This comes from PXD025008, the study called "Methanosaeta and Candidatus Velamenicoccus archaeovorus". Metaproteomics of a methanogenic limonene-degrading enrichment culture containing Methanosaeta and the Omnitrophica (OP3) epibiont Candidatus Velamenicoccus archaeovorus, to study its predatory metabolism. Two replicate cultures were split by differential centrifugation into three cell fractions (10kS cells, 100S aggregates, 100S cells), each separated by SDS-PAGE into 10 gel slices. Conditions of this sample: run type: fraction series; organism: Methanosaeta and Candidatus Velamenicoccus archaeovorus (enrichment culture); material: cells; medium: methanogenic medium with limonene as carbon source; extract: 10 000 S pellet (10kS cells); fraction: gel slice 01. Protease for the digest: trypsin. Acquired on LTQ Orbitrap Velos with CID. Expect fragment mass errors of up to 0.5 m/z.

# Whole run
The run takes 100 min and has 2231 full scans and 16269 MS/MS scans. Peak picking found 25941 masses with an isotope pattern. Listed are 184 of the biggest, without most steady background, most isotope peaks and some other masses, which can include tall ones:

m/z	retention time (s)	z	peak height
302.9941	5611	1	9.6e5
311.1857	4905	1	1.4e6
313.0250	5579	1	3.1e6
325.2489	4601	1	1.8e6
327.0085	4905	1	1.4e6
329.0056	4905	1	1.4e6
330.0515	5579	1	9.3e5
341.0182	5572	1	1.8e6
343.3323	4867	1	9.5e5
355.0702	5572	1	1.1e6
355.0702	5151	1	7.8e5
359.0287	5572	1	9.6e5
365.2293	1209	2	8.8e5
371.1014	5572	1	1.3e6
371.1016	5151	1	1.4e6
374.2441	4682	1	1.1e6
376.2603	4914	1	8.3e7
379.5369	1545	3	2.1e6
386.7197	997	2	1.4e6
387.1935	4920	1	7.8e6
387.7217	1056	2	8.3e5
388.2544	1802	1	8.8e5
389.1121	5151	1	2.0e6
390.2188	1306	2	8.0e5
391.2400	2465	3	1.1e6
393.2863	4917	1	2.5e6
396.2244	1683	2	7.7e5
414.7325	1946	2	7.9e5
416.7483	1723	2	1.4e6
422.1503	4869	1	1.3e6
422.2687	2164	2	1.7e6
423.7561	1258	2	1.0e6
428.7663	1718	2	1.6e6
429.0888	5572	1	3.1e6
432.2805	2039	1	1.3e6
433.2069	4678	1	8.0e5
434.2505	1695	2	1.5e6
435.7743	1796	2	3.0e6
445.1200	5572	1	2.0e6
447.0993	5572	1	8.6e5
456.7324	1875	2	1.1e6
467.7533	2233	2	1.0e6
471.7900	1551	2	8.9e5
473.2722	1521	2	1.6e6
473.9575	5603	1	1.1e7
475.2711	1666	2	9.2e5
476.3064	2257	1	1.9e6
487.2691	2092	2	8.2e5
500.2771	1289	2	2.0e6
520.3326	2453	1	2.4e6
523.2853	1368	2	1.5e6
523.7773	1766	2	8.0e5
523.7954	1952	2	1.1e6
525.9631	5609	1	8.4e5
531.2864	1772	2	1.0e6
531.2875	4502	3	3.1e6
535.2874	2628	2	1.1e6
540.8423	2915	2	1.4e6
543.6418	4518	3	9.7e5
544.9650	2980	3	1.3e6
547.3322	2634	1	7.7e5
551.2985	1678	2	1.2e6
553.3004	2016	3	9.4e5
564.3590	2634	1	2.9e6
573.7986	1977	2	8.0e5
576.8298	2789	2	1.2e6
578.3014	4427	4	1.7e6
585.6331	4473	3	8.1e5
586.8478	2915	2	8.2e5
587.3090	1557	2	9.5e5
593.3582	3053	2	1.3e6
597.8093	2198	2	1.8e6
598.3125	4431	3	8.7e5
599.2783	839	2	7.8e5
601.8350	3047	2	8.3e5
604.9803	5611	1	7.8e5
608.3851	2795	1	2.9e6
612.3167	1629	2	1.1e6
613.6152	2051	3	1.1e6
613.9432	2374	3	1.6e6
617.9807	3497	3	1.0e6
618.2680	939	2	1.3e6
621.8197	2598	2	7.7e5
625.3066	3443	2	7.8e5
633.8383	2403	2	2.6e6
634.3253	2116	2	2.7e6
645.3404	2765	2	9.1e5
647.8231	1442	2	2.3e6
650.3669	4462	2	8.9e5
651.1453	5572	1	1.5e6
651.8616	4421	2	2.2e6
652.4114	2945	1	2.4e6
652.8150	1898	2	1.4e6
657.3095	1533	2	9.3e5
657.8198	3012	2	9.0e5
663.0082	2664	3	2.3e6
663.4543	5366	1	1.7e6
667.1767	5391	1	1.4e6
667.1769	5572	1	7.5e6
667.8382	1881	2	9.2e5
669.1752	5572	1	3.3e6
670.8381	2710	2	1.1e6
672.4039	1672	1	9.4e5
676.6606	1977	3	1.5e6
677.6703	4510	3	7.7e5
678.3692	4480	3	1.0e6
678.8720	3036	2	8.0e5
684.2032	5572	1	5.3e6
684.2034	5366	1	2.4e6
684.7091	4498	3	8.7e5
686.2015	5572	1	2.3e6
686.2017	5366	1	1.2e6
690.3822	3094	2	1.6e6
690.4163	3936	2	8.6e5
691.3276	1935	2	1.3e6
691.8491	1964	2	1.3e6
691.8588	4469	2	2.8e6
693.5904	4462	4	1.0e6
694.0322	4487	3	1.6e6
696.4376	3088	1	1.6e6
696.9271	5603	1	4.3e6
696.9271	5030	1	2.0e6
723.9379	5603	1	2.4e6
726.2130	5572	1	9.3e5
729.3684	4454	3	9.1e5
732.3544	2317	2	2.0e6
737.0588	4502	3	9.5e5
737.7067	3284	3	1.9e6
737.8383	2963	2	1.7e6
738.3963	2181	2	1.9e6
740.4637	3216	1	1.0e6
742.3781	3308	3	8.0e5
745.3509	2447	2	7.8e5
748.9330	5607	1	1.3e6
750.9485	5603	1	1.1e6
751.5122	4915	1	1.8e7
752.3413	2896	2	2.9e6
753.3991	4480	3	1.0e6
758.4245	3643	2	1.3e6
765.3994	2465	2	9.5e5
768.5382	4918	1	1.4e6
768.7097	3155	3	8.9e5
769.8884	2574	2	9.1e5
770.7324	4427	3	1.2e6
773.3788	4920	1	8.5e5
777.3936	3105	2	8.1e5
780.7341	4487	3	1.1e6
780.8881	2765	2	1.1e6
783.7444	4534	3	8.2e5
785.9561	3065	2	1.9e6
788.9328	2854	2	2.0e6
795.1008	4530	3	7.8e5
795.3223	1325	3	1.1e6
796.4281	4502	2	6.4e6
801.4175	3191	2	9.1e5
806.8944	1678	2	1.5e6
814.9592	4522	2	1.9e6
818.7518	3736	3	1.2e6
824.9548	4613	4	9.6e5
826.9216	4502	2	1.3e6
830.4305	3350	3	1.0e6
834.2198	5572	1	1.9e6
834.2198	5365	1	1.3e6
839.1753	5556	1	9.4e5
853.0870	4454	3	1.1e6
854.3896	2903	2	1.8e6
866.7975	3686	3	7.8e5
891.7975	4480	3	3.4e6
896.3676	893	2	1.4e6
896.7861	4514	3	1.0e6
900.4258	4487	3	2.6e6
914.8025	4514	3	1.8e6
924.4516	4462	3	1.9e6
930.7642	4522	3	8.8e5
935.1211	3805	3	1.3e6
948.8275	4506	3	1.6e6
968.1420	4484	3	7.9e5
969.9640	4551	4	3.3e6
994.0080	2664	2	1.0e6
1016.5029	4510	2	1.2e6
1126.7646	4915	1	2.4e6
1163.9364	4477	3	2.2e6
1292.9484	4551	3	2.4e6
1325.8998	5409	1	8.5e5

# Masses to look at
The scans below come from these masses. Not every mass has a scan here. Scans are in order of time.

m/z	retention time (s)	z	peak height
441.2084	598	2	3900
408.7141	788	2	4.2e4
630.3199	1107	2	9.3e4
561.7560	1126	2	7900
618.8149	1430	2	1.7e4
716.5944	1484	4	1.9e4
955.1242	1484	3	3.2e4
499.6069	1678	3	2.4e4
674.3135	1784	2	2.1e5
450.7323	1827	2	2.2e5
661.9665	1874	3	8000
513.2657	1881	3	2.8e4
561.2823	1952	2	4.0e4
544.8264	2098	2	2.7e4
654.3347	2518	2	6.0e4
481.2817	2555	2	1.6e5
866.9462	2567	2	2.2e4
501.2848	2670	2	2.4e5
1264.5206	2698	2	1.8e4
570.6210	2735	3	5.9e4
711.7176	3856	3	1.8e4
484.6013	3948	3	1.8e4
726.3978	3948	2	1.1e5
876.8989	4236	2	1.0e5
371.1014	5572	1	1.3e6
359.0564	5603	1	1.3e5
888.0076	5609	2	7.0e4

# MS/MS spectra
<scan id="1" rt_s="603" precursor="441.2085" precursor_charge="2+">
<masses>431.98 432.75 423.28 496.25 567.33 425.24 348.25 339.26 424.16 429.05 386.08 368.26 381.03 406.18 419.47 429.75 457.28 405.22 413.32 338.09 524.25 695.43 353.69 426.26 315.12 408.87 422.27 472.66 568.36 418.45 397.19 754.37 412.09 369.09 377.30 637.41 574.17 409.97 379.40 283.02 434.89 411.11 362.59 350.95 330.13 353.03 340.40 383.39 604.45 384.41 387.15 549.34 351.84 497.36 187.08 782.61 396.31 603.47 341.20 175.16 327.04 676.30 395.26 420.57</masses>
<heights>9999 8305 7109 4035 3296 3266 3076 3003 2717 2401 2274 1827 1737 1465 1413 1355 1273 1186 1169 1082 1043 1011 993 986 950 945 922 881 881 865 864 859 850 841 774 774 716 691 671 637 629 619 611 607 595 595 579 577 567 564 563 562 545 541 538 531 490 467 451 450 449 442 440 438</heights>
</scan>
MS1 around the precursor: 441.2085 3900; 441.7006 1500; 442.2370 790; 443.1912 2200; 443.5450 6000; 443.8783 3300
Assignment: ADQAASYR, probability 99%
Fragment ions: y1 (175.16); b2 (187.08); b3 (315.12); y2 (338.09); y6^2 (348.25); b4-18 (368.26); b4 (386.08); b4 13C (387.15); y3 (425.24); y3 13C (426.26); precursor-18^2 (431.98); b5 (457.28); y4 (496.25); y4 13C (497.36); y5-18 (549.34); y5 (567.33); y5 13C (568.36); y6 (695.43)

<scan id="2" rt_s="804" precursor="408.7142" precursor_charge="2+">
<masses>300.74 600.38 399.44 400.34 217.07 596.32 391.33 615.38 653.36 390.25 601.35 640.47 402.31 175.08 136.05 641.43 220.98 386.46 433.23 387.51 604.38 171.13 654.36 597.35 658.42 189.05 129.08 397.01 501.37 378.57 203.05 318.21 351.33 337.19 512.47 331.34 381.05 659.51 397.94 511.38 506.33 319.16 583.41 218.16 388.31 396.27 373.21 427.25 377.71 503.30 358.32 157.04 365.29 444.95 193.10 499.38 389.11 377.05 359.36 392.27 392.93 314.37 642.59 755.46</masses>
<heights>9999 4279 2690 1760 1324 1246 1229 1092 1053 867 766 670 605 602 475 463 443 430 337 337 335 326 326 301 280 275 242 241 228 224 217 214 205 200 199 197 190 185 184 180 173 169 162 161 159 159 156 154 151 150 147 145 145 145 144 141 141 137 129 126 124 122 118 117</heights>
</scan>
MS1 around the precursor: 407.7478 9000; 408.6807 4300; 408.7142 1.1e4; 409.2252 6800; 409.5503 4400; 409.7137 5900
Assignment: TDPISQR, probability 80%
Fragment ions: y1 (175.08); a2 (189.05); b2 (217.07); y5^2 (300.74); y3 (390.25); y5 (600.38); y5 13C (601.35)

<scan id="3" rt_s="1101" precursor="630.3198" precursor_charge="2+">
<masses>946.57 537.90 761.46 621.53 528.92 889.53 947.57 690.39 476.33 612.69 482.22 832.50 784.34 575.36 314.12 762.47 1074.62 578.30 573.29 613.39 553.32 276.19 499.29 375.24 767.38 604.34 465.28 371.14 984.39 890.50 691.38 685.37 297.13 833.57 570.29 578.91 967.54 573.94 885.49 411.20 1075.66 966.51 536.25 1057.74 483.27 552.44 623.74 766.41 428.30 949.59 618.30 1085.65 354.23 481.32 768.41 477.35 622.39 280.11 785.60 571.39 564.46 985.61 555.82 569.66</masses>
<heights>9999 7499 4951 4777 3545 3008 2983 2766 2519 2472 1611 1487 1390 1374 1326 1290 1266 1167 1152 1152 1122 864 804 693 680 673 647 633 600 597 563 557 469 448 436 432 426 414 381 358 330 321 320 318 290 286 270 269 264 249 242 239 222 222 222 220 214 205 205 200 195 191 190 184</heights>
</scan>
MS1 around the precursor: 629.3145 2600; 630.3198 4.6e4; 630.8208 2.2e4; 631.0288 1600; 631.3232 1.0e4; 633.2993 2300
Assignment: NAQGGAADVTVTR, probability 99%
Fragment ions: y2 (276.19); b3-17 (297.13); b3 (314.12); b4-17 (354.23); b4 (371.14); y3 (375.24); b5-17 (411.20); b5 (428.30); y4 (476.33); y4 13C (477.35); b6-18 (481.32); b6-17 (482.22); b6-17 13C (483.27); b6 (499.29); y11-18^2 (528.92); y11^2 (537.90); b7-18 (552.44); b7-17 (553.32); b7 (570.29); b7 13C (571.39); y12^2 (573.29); y5 (575.36); precursor-18^2 (621.53); b8 (685.37); y6 (690.39); y6 13C (691.38); y7 (761.46); y7 13C (762.47); b9-18 (766.41); b9-17 (767.38); b9-17 13C (768.41); b9 (784.34); y8 (832.50); y8 13C (833.57); b10 (885.49); y9 (889.53); y9 13C (890.50); y10 (946.57); y10 13C (947.57); b11-18 (966.51); b11-17 (967.54); b11 (984.39); y11 (1074.62); y11 13C (1075.66); b12 (1085.65)

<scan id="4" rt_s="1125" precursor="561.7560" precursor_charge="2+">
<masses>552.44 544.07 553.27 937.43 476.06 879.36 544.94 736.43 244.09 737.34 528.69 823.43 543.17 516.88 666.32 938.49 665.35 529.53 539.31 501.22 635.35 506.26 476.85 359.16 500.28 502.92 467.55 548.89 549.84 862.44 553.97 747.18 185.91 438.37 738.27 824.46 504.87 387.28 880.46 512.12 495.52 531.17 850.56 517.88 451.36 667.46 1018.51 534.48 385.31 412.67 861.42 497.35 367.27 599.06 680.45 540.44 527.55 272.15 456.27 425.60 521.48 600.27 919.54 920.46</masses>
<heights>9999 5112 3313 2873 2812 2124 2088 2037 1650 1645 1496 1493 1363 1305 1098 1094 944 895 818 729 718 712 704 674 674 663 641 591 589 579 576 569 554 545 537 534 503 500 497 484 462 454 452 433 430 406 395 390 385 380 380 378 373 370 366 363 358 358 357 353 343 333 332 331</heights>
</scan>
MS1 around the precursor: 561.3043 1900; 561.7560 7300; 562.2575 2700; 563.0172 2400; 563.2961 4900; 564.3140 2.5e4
Assignment: NANSTEFDPK, probability 99%
Fragment ions: y2 (244.09); a3 (272.15); b4 (387.28); y4 (506.26); precursor-18^2 (552.44); y5 (635.35); y6 (736.43); y7 (823.43); y7 13C (824.46); b8-18 (861.42); b8 (879.36); b8 13C (880.46); y8 (937.43); y8 13C (938.49)

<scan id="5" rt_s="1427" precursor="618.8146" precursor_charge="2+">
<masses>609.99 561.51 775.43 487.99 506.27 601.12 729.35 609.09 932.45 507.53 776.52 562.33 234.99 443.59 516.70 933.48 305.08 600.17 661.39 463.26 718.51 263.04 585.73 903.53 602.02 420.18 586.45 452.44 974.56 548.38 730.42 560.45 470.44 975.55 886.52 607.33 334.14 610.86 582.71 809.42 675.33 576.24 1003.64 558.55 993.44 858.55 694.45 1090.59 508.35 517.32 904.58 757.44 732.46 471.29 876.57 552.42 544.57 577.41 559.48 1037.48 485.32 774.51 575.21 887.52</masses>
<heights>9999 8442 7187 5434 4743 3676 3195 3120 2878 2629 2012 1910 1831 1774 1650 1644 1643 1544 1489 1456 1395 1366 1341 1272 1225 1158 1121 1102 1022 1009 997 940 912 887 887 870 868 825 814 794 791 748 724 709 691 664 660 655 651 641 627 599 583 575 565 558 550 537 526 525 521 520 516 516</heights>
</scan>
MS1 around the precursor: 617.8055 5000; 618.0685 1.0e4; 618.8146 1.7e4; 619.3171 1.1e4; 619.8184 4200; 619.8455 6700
Assignment: DFAQGGLKDASK, probability 99%
Fragment ions: a2 (234.99); b2 (263.04); y3 (305.08); b3 (334.14); y4 (420.18); y9^2 (452.44); y10^2 (487.99); y5 (548.38); y11^2 (561.51); b6 (576.24); precursor-18^2 (609.99); y6 (661.39); y7 (718.51); y8-18 (757.44); y8 (775.43); y8 13C (776.52); y9 (903.53); y9 13C (904.58); b9 (932.45); b9 13C (933.48); y10 (974.56); b11 (1090.59)

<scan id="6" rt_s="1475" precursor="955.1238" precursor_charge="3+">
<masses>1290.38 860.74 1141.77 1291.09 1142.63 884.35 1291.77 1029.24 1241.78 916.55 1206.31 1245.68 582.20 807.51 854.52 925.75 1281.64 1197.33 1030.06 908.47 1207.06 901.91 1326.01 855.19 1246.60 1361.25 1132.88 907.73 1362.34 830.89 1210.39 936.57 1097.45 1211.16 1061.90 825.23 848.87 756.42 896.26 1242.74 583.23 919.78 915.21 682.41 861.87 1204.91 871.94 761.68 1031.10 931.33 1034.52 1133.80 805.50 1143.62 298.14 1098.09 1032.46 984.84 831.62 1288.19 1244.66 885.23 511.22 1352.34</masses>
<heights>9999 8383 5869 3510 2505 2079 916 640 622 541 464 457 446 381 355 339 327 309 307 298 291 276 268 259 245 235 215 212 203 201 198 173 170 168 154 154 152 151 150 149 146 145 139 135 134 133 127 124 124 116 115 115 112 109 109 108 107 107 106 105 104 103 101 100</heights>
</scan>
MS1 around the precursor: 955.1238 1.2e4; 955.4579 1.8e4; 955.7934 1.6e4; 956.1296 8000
Assignment: AAAAPAEPQPQPQEDAKEKTPETTSEAA, probability 99%
Fragment ions: b9 (807.51); y24^3 (860.74); y25^3 (884.35); y17^2 (916.55); y19^2 (1029.24); y21^2 (1141.77); y22-18^2 (1197.33); y22^2 (1206.31); y23^2 (1241.78); y24^2 (1290.38); y12 (1291.77); y25^2 (1326.01); y26^2 (1361.25)

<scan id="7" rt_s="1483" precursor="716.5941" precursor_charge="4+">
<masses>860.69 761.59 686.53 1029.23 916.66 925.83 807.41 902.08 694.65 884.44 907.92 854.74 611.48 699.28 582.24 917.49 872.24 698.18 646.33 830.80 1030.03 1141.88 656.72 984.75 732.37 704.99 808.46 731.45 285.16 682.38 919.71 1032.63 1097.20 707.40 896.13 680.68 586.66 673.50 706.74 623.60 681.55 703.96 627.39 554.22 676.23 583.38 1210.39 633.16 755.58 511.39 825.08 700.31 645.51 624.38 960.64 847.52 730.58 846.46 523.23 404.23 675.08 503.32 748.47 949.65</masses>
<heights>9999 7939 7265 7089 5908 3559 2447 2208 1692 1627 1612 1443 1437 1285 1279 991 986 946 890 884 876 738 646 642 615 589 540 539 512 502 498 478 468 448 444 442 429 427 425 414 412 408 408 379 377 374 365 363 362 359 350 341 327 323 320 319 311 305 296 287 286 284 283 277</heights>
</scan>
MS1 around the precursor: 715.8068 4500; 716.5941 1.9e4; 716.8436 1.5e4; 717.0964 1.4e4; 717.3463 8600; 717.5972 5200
Same neutral mass as scan 6, in a different charge state and at about the same time. The peaks in common include scan 6's b9, y17^2, y19^2, y24^3 and y25^3.
Assignment: AAAAPAEPQPQPQEDAKEKTPETTSEAA, probability 90%
Fragment ions: b4 (285.16); b7 (582.24); b7 13C (583.38); y17^3 (611.48); y12^2 (646.33); y19^3 (686.53); y21^3 (761.59); b9 (807.41); b9 13C (808.46); y24-18^3 or y24-17^3 (854.74); y24^3 (860.69); y25^3 (884.44); b26^3 or y26-18^3 (902.08); y17^2 (916.66); y19^2 (1029.23); b11 (1032.63)

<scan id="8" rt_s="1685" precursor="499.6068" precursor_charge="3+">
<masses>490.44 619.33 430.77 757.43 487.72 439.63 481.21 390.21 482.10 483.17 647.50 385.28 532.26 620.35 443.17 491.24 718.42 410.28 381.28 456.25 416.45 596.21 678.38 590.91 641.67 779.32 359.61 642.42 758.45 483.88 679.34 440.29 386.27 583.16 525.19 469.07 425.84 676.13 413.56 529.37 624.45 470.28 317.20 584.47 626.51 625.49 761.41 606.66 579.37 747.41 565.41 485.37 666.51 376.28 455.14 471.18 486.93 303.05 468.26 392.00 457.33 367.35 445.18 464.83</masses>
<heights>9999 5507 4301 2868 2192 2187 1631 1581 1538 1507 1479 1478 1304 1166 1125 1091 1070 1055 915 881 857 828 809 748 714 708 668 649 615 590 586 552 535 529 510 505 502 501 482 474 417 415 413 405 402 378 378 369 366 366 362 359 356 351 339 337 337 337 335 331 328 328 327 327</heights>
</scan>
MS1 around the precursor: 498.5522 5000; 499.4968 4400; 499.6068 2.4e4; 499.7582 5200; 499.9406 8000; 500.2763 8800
Assignment: LHQGEITVSSQIGK, probability 99%
Fragment ions: y3 (317.20); b7-18^2 (381.28); b7^2 (390.21); y8^2 (410.28); b8-18^2 (430.77); b8^2 (439.63); y4 (445.18); y5 (532.26); b5 (565.41); y6 (619.33); y6 13C (620.35); b12^2 (647.50); b6 (678.38); y7 (718.42); b7 (779.32)

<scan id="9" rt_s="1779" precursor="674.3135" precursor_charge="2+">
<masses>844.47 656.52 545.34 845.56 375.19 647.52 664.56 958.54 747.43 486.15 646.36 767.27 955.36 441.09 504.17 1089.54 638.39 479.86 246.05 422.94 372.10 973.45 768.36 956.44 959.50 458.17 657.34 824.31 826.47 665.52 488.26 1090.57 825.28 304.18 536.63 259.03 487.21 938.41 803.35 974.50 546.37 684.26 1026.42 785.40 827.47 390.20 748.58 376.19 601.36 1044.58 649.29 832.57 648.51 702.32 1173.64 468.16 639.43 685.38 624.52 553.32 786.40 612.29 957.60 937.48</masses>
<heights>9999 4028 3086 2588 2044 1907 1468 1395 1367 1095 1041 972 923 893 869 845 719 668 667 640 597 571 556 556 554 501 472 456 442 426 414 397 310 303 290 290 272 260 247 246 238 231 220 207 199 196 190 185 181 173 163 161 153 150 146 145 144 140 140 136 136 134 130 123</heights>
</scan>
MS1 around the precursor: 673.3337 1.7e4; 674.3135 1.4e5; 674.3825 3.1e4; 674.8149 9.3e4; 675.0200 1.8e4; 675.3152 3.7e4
Assignment: EEMNPTTGIAER, probability 99%
Fragment ions: b2 (259.03); y2 (304.18); b3-18 (372.10); y3 (375.19); y3 13C (376.19); b3 (390.20); y8^2 (422.94); y9^2 (479.86); b4-18 (486.15); y4 (488.26); b4 (504.17); y5 (545.34); y5 13C (546.37); y6 (646.36); b6-18 (684.26); b6 (702.32); y7 (747.43); y7 13C (748.58); b7-18 (785.40); b7 (803.35); y8-18 (826.47); y8 (844.47); y8 13C (845.56); b9-18 (955.36); y9 (958.54); y9 13C (959.50); b9 (973.45); b9 13C (974.50); b10-18 (1026.42); y10 (1089.54); y10 13C (1090.57)

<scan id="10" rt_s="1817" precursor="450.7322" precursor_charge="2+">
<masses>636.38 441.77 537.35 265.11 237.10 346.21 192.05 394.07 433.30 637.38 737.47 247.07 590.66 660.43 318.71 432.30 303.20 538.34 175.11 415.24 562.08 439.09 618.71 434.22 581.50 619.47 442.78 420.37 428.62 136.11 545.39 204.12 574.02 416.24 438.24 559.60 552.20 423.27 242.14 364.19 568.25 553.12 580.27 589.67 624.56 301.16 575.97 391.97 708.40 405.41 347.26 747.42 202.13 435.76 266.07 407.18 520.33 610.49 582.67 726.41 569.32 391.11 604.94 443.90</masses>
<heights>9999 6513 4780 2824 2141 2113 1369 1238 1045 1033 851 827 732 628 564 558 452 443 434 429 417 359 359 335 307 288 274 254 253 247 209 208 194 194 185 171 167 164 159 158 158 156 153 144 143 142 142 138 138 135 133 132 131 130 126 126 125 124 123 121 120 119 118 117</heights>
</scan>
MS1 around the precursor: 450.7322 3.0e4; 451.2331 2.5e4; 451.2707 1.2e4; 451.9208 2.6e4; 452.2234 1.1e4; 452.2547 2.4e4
Assignment: YTVSFQR, probability 98%
Fragment ions: y1 (175.11); a2 (237.10); b2-18 (247.07); b2 (265.11); y2 (303.20); y5^2 (318.71); b3-18 (346.21); y3-18 (432.30); y3-17 or b4-18 (433.30); precursor-18^2 (441.77); y4 (537.35); y4 13C (538.34); y5 (636.38); y5 13C (637.38); y6 (737.47)

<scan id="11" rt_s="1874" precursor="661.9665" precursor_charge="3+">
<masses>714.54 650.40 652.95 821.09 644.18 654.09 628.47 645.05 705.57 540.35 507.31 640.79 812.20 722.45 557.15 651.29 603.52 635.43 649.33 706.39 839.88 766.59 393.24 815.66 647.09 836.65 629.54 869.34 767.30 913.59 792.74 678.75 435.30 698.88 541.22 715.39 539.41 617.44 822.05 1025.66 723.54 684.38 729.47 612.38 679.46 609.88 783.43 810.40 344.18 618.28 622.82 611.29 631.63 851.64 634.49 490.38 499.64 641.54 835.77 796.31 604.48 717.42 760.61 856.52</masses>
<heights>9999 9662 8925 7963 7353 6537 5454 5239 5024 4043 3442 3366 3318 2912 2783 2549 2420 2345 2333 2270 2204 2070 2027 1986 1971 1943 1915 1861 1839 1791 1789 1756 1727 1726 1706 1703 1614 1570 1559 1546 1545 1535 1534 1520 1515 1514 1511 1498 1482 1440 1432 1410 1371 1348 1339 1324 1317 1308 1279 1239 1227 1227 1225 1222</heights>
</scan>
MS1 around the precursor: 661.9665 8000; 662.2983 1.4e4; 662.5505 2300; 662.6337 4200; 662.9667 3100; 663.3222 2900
Assignment: ASNAGGVATSGLEM(ox)SQNSMR, probability 99%
Fragment ions: b4 (344.18); y3 (393.24); y7^2 (435.30); y4 (507.31); b7-17 (540.35); b7-17 13C (541.22); y11^2 or b8 (628.47); y5 (635.43); y13^2 (714.54); y6 (722.45); y6 13C (723.54); b9 (729.47); y15^2 (792.74); y16^2 (821.09); b18^2 (839.88); y17^2 (856.52); y7 (869.34); y18^2 (913.59)

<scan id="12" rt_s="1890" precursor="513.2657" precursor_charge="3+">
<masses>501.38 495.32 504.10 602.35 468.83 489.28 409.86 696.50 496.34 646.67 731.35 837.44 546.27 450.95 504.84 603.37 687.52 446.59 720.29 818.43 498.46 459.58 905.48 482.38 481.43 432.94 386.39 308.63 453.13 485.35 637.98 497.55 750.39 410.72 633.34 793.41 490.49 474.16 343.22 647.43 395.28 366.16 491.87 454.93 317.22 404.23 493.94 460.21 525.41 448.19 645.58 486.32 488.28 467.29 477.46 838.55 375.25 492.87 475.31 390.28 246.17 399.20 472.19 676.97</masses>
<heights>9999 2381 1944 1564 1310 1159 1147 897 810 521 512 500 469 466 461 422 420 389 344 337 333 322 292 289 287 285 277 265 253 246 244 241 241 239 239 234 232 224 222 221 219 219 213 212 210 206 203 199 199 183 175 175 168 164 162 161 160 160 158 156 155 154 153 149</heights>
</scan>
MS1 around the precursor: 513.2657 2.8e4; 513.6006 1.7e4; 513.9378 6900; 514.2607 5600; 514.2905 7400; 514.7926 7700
Assignment: GKVNFSSSELNEVK, probability 99%
Fragment ions: b6^2 (317.22); b8^2 (404.23); y7^2 (409.86); b9^2 (468.83); y4 (489.28); b5 (546.27); y5 (602.35); y5 13C (603.37); b6 (633.34); b13^2 (696.50); b7 (720.29); y6 (731.35); y7 (818.43); y8 (905.48)

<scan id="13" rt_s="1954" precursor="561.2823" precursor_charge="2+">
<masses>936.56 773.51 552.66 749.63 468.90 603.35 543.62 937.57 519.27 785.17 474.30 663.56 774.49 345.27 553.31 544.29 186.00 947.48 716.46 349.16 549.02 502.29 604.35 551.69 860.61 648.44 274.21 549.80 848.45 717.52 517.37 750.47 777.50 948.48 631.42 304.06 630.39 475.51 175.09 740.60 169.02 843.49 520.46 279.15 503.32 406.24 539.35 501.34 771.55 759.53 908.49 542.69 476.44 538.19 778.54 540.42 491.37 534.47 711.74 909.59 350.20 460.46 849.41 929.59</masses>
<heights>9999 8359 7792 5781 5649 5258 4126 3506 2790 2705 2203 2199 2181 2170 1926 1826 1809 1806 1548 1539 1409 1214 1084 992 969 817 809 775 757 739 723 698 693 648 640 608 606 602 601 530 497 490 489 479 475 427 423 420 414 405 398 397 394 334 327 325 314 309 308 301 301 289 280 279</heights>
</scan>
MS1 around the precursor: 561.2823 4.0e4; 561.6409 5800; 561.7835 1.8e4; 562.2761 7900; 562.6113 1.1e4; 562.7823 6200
Assignment: GQYGLEEAVR, probability 99%
Fragment ions: b2-17 (169.02); y1 (175.09); b2 (186.00); y2 (274.21); y3 (345.27); b3 (349.16); b3 13C (350.20); b4 (406.24); y8^2 (468.90); y4 (474.30); b5-18 (501.34); b5-17 (502.29); b5-17 13C (503.32); b5 (519.27); b5 13C (520.46); precursor-18^2 (552.66); y5 (603.35); y5 13C (604.35); b6-18 (630.39); b6 (648.44); y6 (716.46); y6 13C (717.52); y7 (773.51); y7 13C (774.49); b7 (777.50); b7 13C (778.54); b8 (848.45); b8 13C (849.41); y8 (936.56); y8 13C (937.57); b9 (947.48); b9 13C (948.48)

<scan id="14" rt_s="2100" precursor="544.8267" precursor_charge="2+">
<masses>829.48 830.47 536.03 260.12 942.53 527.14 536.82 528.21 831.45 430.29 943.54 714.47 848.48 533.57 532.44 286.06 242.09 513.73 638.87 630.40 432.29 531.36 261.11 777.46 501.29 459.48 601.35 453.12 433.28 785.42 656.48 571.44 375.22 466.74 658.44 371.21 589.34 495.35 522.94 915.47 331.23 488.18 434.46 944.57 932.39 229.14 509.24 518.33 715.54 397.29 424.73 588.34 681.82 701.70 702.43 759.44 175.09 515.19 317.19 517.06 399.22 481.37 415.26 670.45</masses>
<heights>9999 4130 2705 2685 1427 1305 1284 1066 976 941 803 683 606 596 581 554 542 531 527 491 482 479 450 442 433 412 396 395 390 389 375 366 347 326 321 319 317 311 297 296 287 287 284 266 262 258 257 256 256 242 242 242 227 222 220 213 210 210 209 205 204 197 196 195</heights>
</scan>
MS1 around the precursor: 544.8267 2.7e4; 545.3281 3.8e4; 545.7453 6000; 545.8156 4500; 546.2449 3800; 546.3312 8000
Assignment: RIYPAIDIK, probability 99%
Fragment ions: y2 (260.12); y3 (375.22); b3-18 (415.26); precursor-18^2 (536.03); b5 (601.35); y6 (656.48); b6 (714.47); b6 13C (715.54); b7 (829.48); b7 13C (830.47); b8 (942.53); b8 13C (943.54)

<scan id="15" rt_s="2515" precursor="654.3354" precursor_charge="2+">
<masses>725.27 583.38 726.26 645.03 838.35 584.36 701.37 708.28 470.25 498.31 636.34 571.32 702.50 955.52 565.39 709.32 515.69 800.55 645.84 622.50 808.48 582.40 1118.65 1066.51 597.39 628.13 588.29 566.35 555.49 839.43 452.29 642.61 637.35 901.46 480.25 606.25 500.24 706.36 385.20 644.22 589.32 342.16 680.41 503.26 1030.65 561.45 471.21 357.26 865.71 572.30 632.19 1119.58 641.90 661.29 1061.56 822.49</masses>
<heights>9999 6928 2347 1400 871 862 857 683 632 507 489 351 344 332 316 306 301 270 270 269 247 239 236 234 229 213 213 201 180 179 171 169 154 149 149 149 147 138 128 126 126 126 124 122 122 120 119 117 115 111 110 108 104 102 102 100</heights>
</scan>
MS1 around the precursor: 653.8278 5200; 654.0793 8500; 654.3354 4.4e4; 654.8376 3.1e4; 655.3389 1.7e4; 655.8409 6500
Assignment: LKDLLPQM(ox)YGN, probability 99%
Fragment ions: b4 (470.25); b4 13C (471.21); b5-18 (565.39); b5 (583.38); b5 13C (584.36); y5 (628.13); precursor-18^2 (645.03); y6-17 (708.28); y6-17 13C (709.32); y6 (725.27); y6 13C (726.26); b7 (808.48); y7 (838.35); y7 13C (839.43); b8 (955.52); y9 (1066.51); b9 (1118.65); b9 13C (1119.58)

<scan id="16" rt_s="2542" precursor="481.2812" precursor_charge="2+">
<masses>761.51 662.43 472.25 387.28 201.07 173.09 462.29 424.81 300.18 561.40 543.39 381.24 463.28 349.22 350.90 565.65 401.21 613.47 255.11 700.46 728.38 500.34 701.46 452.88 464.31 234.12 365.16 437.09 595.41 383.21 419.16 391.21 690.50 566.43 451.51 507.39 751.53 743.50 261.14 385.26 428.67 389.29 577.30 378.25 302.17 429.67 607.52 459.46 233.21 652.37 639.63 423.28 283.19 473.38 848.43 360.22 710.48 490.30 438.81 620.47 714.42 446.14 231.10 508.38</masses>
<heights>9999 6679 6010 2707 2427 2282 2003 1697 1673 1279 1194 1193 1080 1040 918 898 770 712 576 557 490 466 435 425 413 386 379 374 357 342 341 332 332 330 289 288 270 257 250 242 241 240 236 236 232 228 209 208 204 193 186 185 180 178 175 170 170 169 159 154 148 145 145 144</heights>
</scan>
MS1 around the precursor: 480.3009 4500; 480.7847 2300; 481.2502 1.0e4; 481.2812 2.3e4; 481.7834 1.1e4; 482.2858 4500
Assignment: SLVTVLDSK, probability 99%
Fragment ions: a2 (173.09); b2 (201.07); y2 (234.12); b3 (300.18); y3 (349.22); y7^2 (381.24); b4-18 (383.21); b4 (401.21); y4 (462.29); precursor-18^2 (472.25); b5 (500.34); y5-18 (543.39); y5 (561.40); b6-18 (595.41); b6 (613.47); y6 (662.43); a7 (700.46); b7-18 (710.48); b7 (728.38); y7-18 (743.50); y7 (761.51)

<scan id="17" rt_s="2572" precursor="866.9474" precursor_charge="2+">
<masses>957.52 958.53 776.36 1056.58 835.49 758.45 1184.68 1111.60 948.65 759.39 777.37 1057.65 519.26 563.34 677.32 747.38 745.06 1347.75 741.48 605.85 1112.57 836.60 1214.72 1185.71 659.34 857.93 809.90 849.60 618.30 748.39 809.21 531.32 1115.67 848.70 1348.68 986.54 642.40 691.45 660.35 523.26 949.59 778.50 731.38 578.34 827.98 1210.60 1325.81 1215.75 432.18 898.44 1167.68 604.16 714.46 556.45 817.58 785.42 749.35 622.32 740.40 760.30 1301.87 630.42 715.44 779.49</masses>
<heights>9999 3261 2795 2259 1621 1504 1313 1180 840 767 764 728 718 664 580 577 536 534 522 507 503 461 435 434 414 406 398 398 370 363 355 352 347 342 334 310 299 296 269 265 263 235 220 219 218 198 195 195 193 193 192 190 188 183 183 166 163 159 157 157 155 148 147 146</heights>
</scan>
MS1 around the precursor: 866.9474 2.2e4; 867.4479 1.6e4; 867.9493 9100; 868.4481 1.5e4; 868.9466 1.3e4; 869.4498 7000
Assignment: VGGATYQVPIEVSQER, probability 99%
Fragment ions: y4 (519.26); b6-18 (531.32); y5 (618.30); b7-18 (659.34); b7 (677.32); y6 (747.38); b8-18 (758.45); b8 (776.36); b8 13C (777.37); precursor-18^2 (857.93); y8 (957.52); y8 13C (958.53); b10 (986.54); y9 (1056.58); y9 13C (1057.65); b11 (1115.67); y10 (1184.68); y10 13C (1185.71); b12 (1214.72); b12 13C (1215.75); y11 (1347.75); y11 13C (1348.68)

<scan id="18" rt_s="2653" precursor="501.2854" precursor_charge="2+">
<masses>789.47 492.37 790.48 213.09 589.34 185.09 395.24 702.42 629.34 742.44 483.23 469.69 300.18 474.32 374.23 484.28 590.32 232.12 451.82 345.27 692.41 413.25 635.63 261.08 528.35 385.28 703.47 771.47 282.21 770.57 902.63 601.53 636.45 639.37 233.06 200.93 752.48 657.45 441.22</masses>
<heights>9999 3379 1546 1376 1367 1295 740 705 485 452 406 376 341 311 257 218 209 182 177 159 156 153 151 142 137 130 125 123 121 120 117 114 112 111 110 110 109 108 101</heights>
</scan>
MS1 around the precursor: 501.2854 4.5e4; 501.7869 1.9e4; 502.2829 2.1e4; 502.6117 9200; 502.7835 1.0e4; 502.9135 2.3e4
Assignment: VISIDELGR, probability 99%
Fragment ions: a2 (185.09); b2 (213.09); b3 (300.18); y3 (345.27); y4 (474.32); precursor-18^2 (492.37); b5 (528.35); y5 (589.34); y5 13C (590.32); a6 (629.34); y6 (702.42); y6 13C (703.47); a7 (742.44); y7 (789.47); y7 13C (790.48)

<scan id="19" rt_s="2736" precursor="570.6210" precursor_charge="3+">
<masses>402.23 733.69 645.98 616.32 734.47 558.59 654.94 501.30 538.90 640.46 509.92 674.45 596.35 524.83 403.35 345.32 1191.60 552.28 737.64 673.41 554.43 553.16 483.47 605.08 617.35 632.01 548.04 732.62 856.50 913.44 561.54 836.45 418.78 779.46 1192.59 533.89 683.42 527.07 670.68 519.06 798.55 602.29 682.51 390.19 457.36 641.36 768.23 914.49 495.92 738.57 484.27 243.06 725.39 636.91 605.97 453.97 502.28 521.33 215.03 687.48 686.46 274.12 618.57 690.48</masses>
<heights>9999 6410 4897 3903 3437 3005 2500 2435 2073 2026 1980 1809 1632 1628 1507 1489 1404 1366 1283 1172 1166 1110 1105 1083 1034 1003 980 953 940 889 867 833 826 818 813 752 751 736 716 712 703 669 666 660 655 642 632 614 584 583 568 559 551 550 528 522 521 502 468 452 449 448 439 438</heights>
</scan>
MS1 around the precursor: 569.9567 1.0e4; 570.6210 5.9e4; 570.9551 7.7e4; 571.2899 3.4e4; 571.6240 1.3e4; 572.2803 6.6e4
Assignment: EIKWTSEGYDVGAVR, probability 99%
Fragment ions: a2 (215.03); b2 (243.06); y2 (274.12); y3 (345.32); y7^2 (390.19); y4 (402.23); y4 13C (403.35); y8^2 (418.78); b8-18^2 (457.36); y9^2 (483.47); y5 (501.30); y5 13C (502.28); y10^2 (527.07); b9-18^2 (538.90); b9^2 (548.04); b10-18^2 (596.35); b10^2 (605.08); y6 (616.32); y6 13C (617.35); b5-18 (640.46); b11-18^2 (645.98); b11^2 (654.94); b12-18^2 (674.45); b12^2 (683.42); y13-18^2 (725.39); y7 (779.46); y8 (836.45); b7-18 (856.50); b8-18 (913.44); b8-18 13C (914.49); b10-18 (1191.60); b10-18 13C (1192.59)

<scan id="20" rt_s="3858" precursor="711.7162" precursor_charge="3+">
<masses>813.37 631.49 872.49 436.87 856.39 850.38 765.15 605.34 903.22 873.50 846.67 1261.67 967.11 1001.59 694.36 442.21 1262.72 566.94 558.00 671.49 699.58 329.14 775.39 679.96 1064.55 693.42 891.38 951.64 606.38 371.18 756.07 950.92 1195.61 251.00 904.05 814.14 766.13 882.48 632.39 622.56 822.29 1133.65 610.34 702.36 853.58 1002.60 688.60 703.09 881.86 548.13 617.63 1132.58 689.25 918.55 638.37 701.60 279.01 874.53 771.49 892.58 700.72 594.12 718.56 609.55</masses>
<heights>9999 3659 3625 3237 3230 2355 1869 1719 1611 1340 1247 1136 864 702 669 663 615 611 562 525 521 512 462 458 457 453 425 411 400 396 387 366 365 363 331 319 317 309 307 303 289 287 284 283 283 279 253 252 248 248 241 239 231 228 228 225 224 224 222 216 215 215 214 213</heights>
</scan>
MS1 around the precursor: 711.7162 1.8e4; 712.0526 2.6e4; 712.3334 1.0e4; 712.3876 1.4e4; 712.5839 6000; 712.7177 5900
Assignment: KLEPGM(ox)VFTIEPGIYLPGR, probability 98%
Fragment ions: y3 (329.14); b3 (371.18); y8^2 (436.87); y4 (442.21); b10^2 (566.94); y5 (605.34); y5 13C (606.38); b11^2 (631.49); b12^2 (679.96); y6 (718.56); b14^2 (765.15); b7 (771.49); y7 (775.39); b15^2 (846.67); y8 (872.49); y8 13C (873.50); b16^2 (903.22); b8 (918.55); b17^2 (951.64); b10 (1132.58); b11 (1261.67); b11 13C (1262.72)

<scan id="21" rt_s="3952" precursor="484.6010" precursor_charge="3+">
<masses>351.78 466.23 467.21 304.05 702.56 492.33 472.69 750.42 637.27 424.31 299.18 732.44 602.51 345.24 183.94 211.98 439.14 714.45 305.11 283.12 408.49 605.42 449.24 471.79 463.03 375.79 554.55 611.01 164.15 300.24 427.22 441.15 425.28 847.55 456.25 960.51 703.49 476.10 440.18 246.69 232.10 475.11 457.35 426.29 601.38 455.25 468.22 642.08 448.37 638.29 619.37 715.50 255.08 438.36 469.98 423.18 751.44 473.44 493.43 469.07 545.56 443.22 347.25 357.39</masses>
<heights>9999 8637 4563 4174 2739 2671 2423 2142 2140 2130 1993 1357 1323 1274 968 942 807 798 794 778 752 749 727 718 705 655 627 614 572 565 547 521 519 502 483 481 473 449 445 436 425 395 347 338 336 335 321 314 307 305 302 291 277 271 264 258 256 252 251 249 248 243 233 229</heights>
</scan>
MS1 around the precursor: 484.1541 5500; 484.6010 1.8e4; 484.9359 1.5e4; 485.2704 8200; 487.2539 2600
Assignment: FTTGTELPLFIGR, probability 99%
Fragment ions: y3 (345.24); y6^2 (351.78); b7^2 (375.79); y7^2 (408.49); b8^2 (424.31); y8^2 (472.69); y4 (492.33); y4 13C (493.43); y11^2 (602.51); y5 (605.42); b6 (637.27); b6 13C (638.29); y6 (702.56); y6 13C (703.49); b7-18 (732.44); b7 (750.42); b7 13C (751.44); b8 (847.55); b9 (960.51)

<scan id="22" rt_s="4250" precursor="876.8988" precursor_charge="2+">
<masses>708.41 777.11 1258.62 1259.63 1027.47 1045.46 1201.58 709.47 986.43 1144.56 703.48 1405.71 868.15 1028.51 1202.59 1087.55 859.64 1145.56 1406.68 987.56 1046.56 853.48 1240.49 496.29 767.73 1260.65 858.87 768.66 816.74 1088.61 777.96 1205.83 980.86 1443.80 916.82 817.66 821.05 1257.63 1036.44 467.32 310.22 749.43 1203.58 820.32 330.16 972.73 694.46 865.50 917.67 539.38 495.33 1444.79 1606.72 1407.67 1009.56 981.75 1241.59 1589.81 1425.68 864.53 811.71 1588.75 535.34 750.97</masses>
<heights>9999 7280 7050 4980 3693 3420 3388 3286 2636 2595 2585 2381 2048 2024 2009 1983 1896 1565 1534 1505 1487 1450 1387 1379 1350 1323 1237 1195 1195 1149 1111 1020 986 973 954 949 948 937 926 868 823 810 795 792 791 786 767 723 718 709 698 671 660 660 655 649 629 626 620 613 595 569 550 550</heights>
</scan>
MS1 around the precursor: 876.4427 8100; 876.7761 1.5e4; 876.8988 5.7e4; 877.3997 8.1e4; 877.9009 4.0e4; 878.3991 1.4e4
Assignment: ISFFGGGTDYPDWYK, probability 99%
Fragment ions: y2 (310.22); b3-18 (330.16); a4 (467.32); b4 (495.33); y3 (496.29); y12-18^2 (694.46); y12^2 (703.48); y5 (708.41); y5 13C (709.47); b8-18 (749.43); y13^2 (777.11); y14^2 (820.32); y6-18 (853.48); b9-18 (864.53); b9-17 (865.50); precursor-18^2 (868.15); y7 (986.43); y7 13C (987.56); b10-18 (1027.47); b10-18 13C (1028.51); b10 (1045.46); b10 13C (1046.56); y8 (1087.55); y8 13C (1088.61); y9 (1144.56); y9 13C (1145.56); y10 (1201.58); y10 13C (1202.59); b12 (1257.63); y11 (1258.62); y11 13C (1259.63); y12 (1405.71); y12 13C (1406.68); b13-18 (1425.68); b13 (1443.80); b13 13C (1444.79); b14-18 (1588.75); b14-17 (1589.81); b14 (1606.72)

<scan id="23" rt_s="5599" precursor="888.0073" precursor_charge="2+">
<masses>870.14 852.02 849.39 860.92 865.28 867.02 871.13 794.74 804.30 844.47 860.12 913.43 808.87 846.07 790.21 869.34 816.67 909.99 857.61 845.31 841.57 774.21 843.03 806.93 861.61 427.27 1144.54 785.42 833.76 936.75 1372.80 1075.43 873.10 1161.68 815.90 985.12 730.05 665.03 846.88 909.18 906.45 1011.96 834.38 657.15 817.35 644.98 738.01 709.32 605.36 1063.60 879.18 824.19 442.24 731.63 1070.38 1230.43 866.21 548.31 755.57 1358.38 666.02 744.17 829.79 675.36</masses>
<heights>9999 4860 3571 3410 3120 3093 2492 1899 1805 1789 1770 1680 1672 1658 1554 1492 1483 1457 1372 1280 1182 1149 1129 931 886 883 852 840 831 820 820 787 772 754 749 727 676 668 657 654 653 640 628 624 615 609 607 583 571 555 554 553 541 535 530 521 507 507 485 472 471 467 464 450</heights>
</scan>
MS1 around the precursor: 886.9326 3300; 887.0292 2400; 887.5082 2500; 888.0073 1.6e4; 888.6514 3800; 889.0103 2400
Assignment: unknown

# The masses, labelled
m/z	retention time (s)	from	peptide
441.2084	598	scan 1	ADQAASYR
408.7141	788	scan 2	TDPISQR (uncertain)
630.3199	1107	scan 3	NAQGGAADVTVTR
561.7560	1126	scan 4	NANSTEFDPK
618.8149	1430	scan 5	DFAQGGLKDASK
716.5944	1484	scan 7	AAAAPAEPQPQPQEDAKEKTPETTSEAA
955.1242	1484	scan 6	AAAAPAEPQPQPQEDAKEKTPETTSEAA
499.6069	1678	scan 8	LHQGEITVSSQIGK
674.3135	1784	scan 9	EEMNPTTGIAER
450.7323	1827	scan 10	YTVSFQR
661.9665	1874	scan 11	ASNAGGVATSGLEM(ox)SQNSMR
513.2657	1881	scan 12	GKVNFSSSELNEVK
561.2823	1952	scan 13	GQYGLEEAVR
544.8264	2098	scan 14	RIYPAIDIK
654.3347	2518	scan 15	LKDLLPQM(ox)YGN
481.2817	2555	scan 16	SLVTVLDSK
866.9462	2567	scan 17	VGGATYQVPIEVSQER
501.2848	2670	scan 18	VISIDELGR
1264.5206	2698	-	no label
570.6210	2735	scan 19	EIKWTSEGYDVGAVR
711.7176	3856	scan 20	KLEPGM(ox)VFTIEPGIYLPGR
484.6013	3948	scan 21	FTTGTELPLFIGR
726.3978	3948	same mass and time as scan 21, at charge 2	FTTGTELPLFIGR
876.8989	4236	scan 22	ISFFGGGTDYPDWYK
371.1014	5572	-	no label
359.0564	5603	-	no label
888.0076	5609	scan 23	no label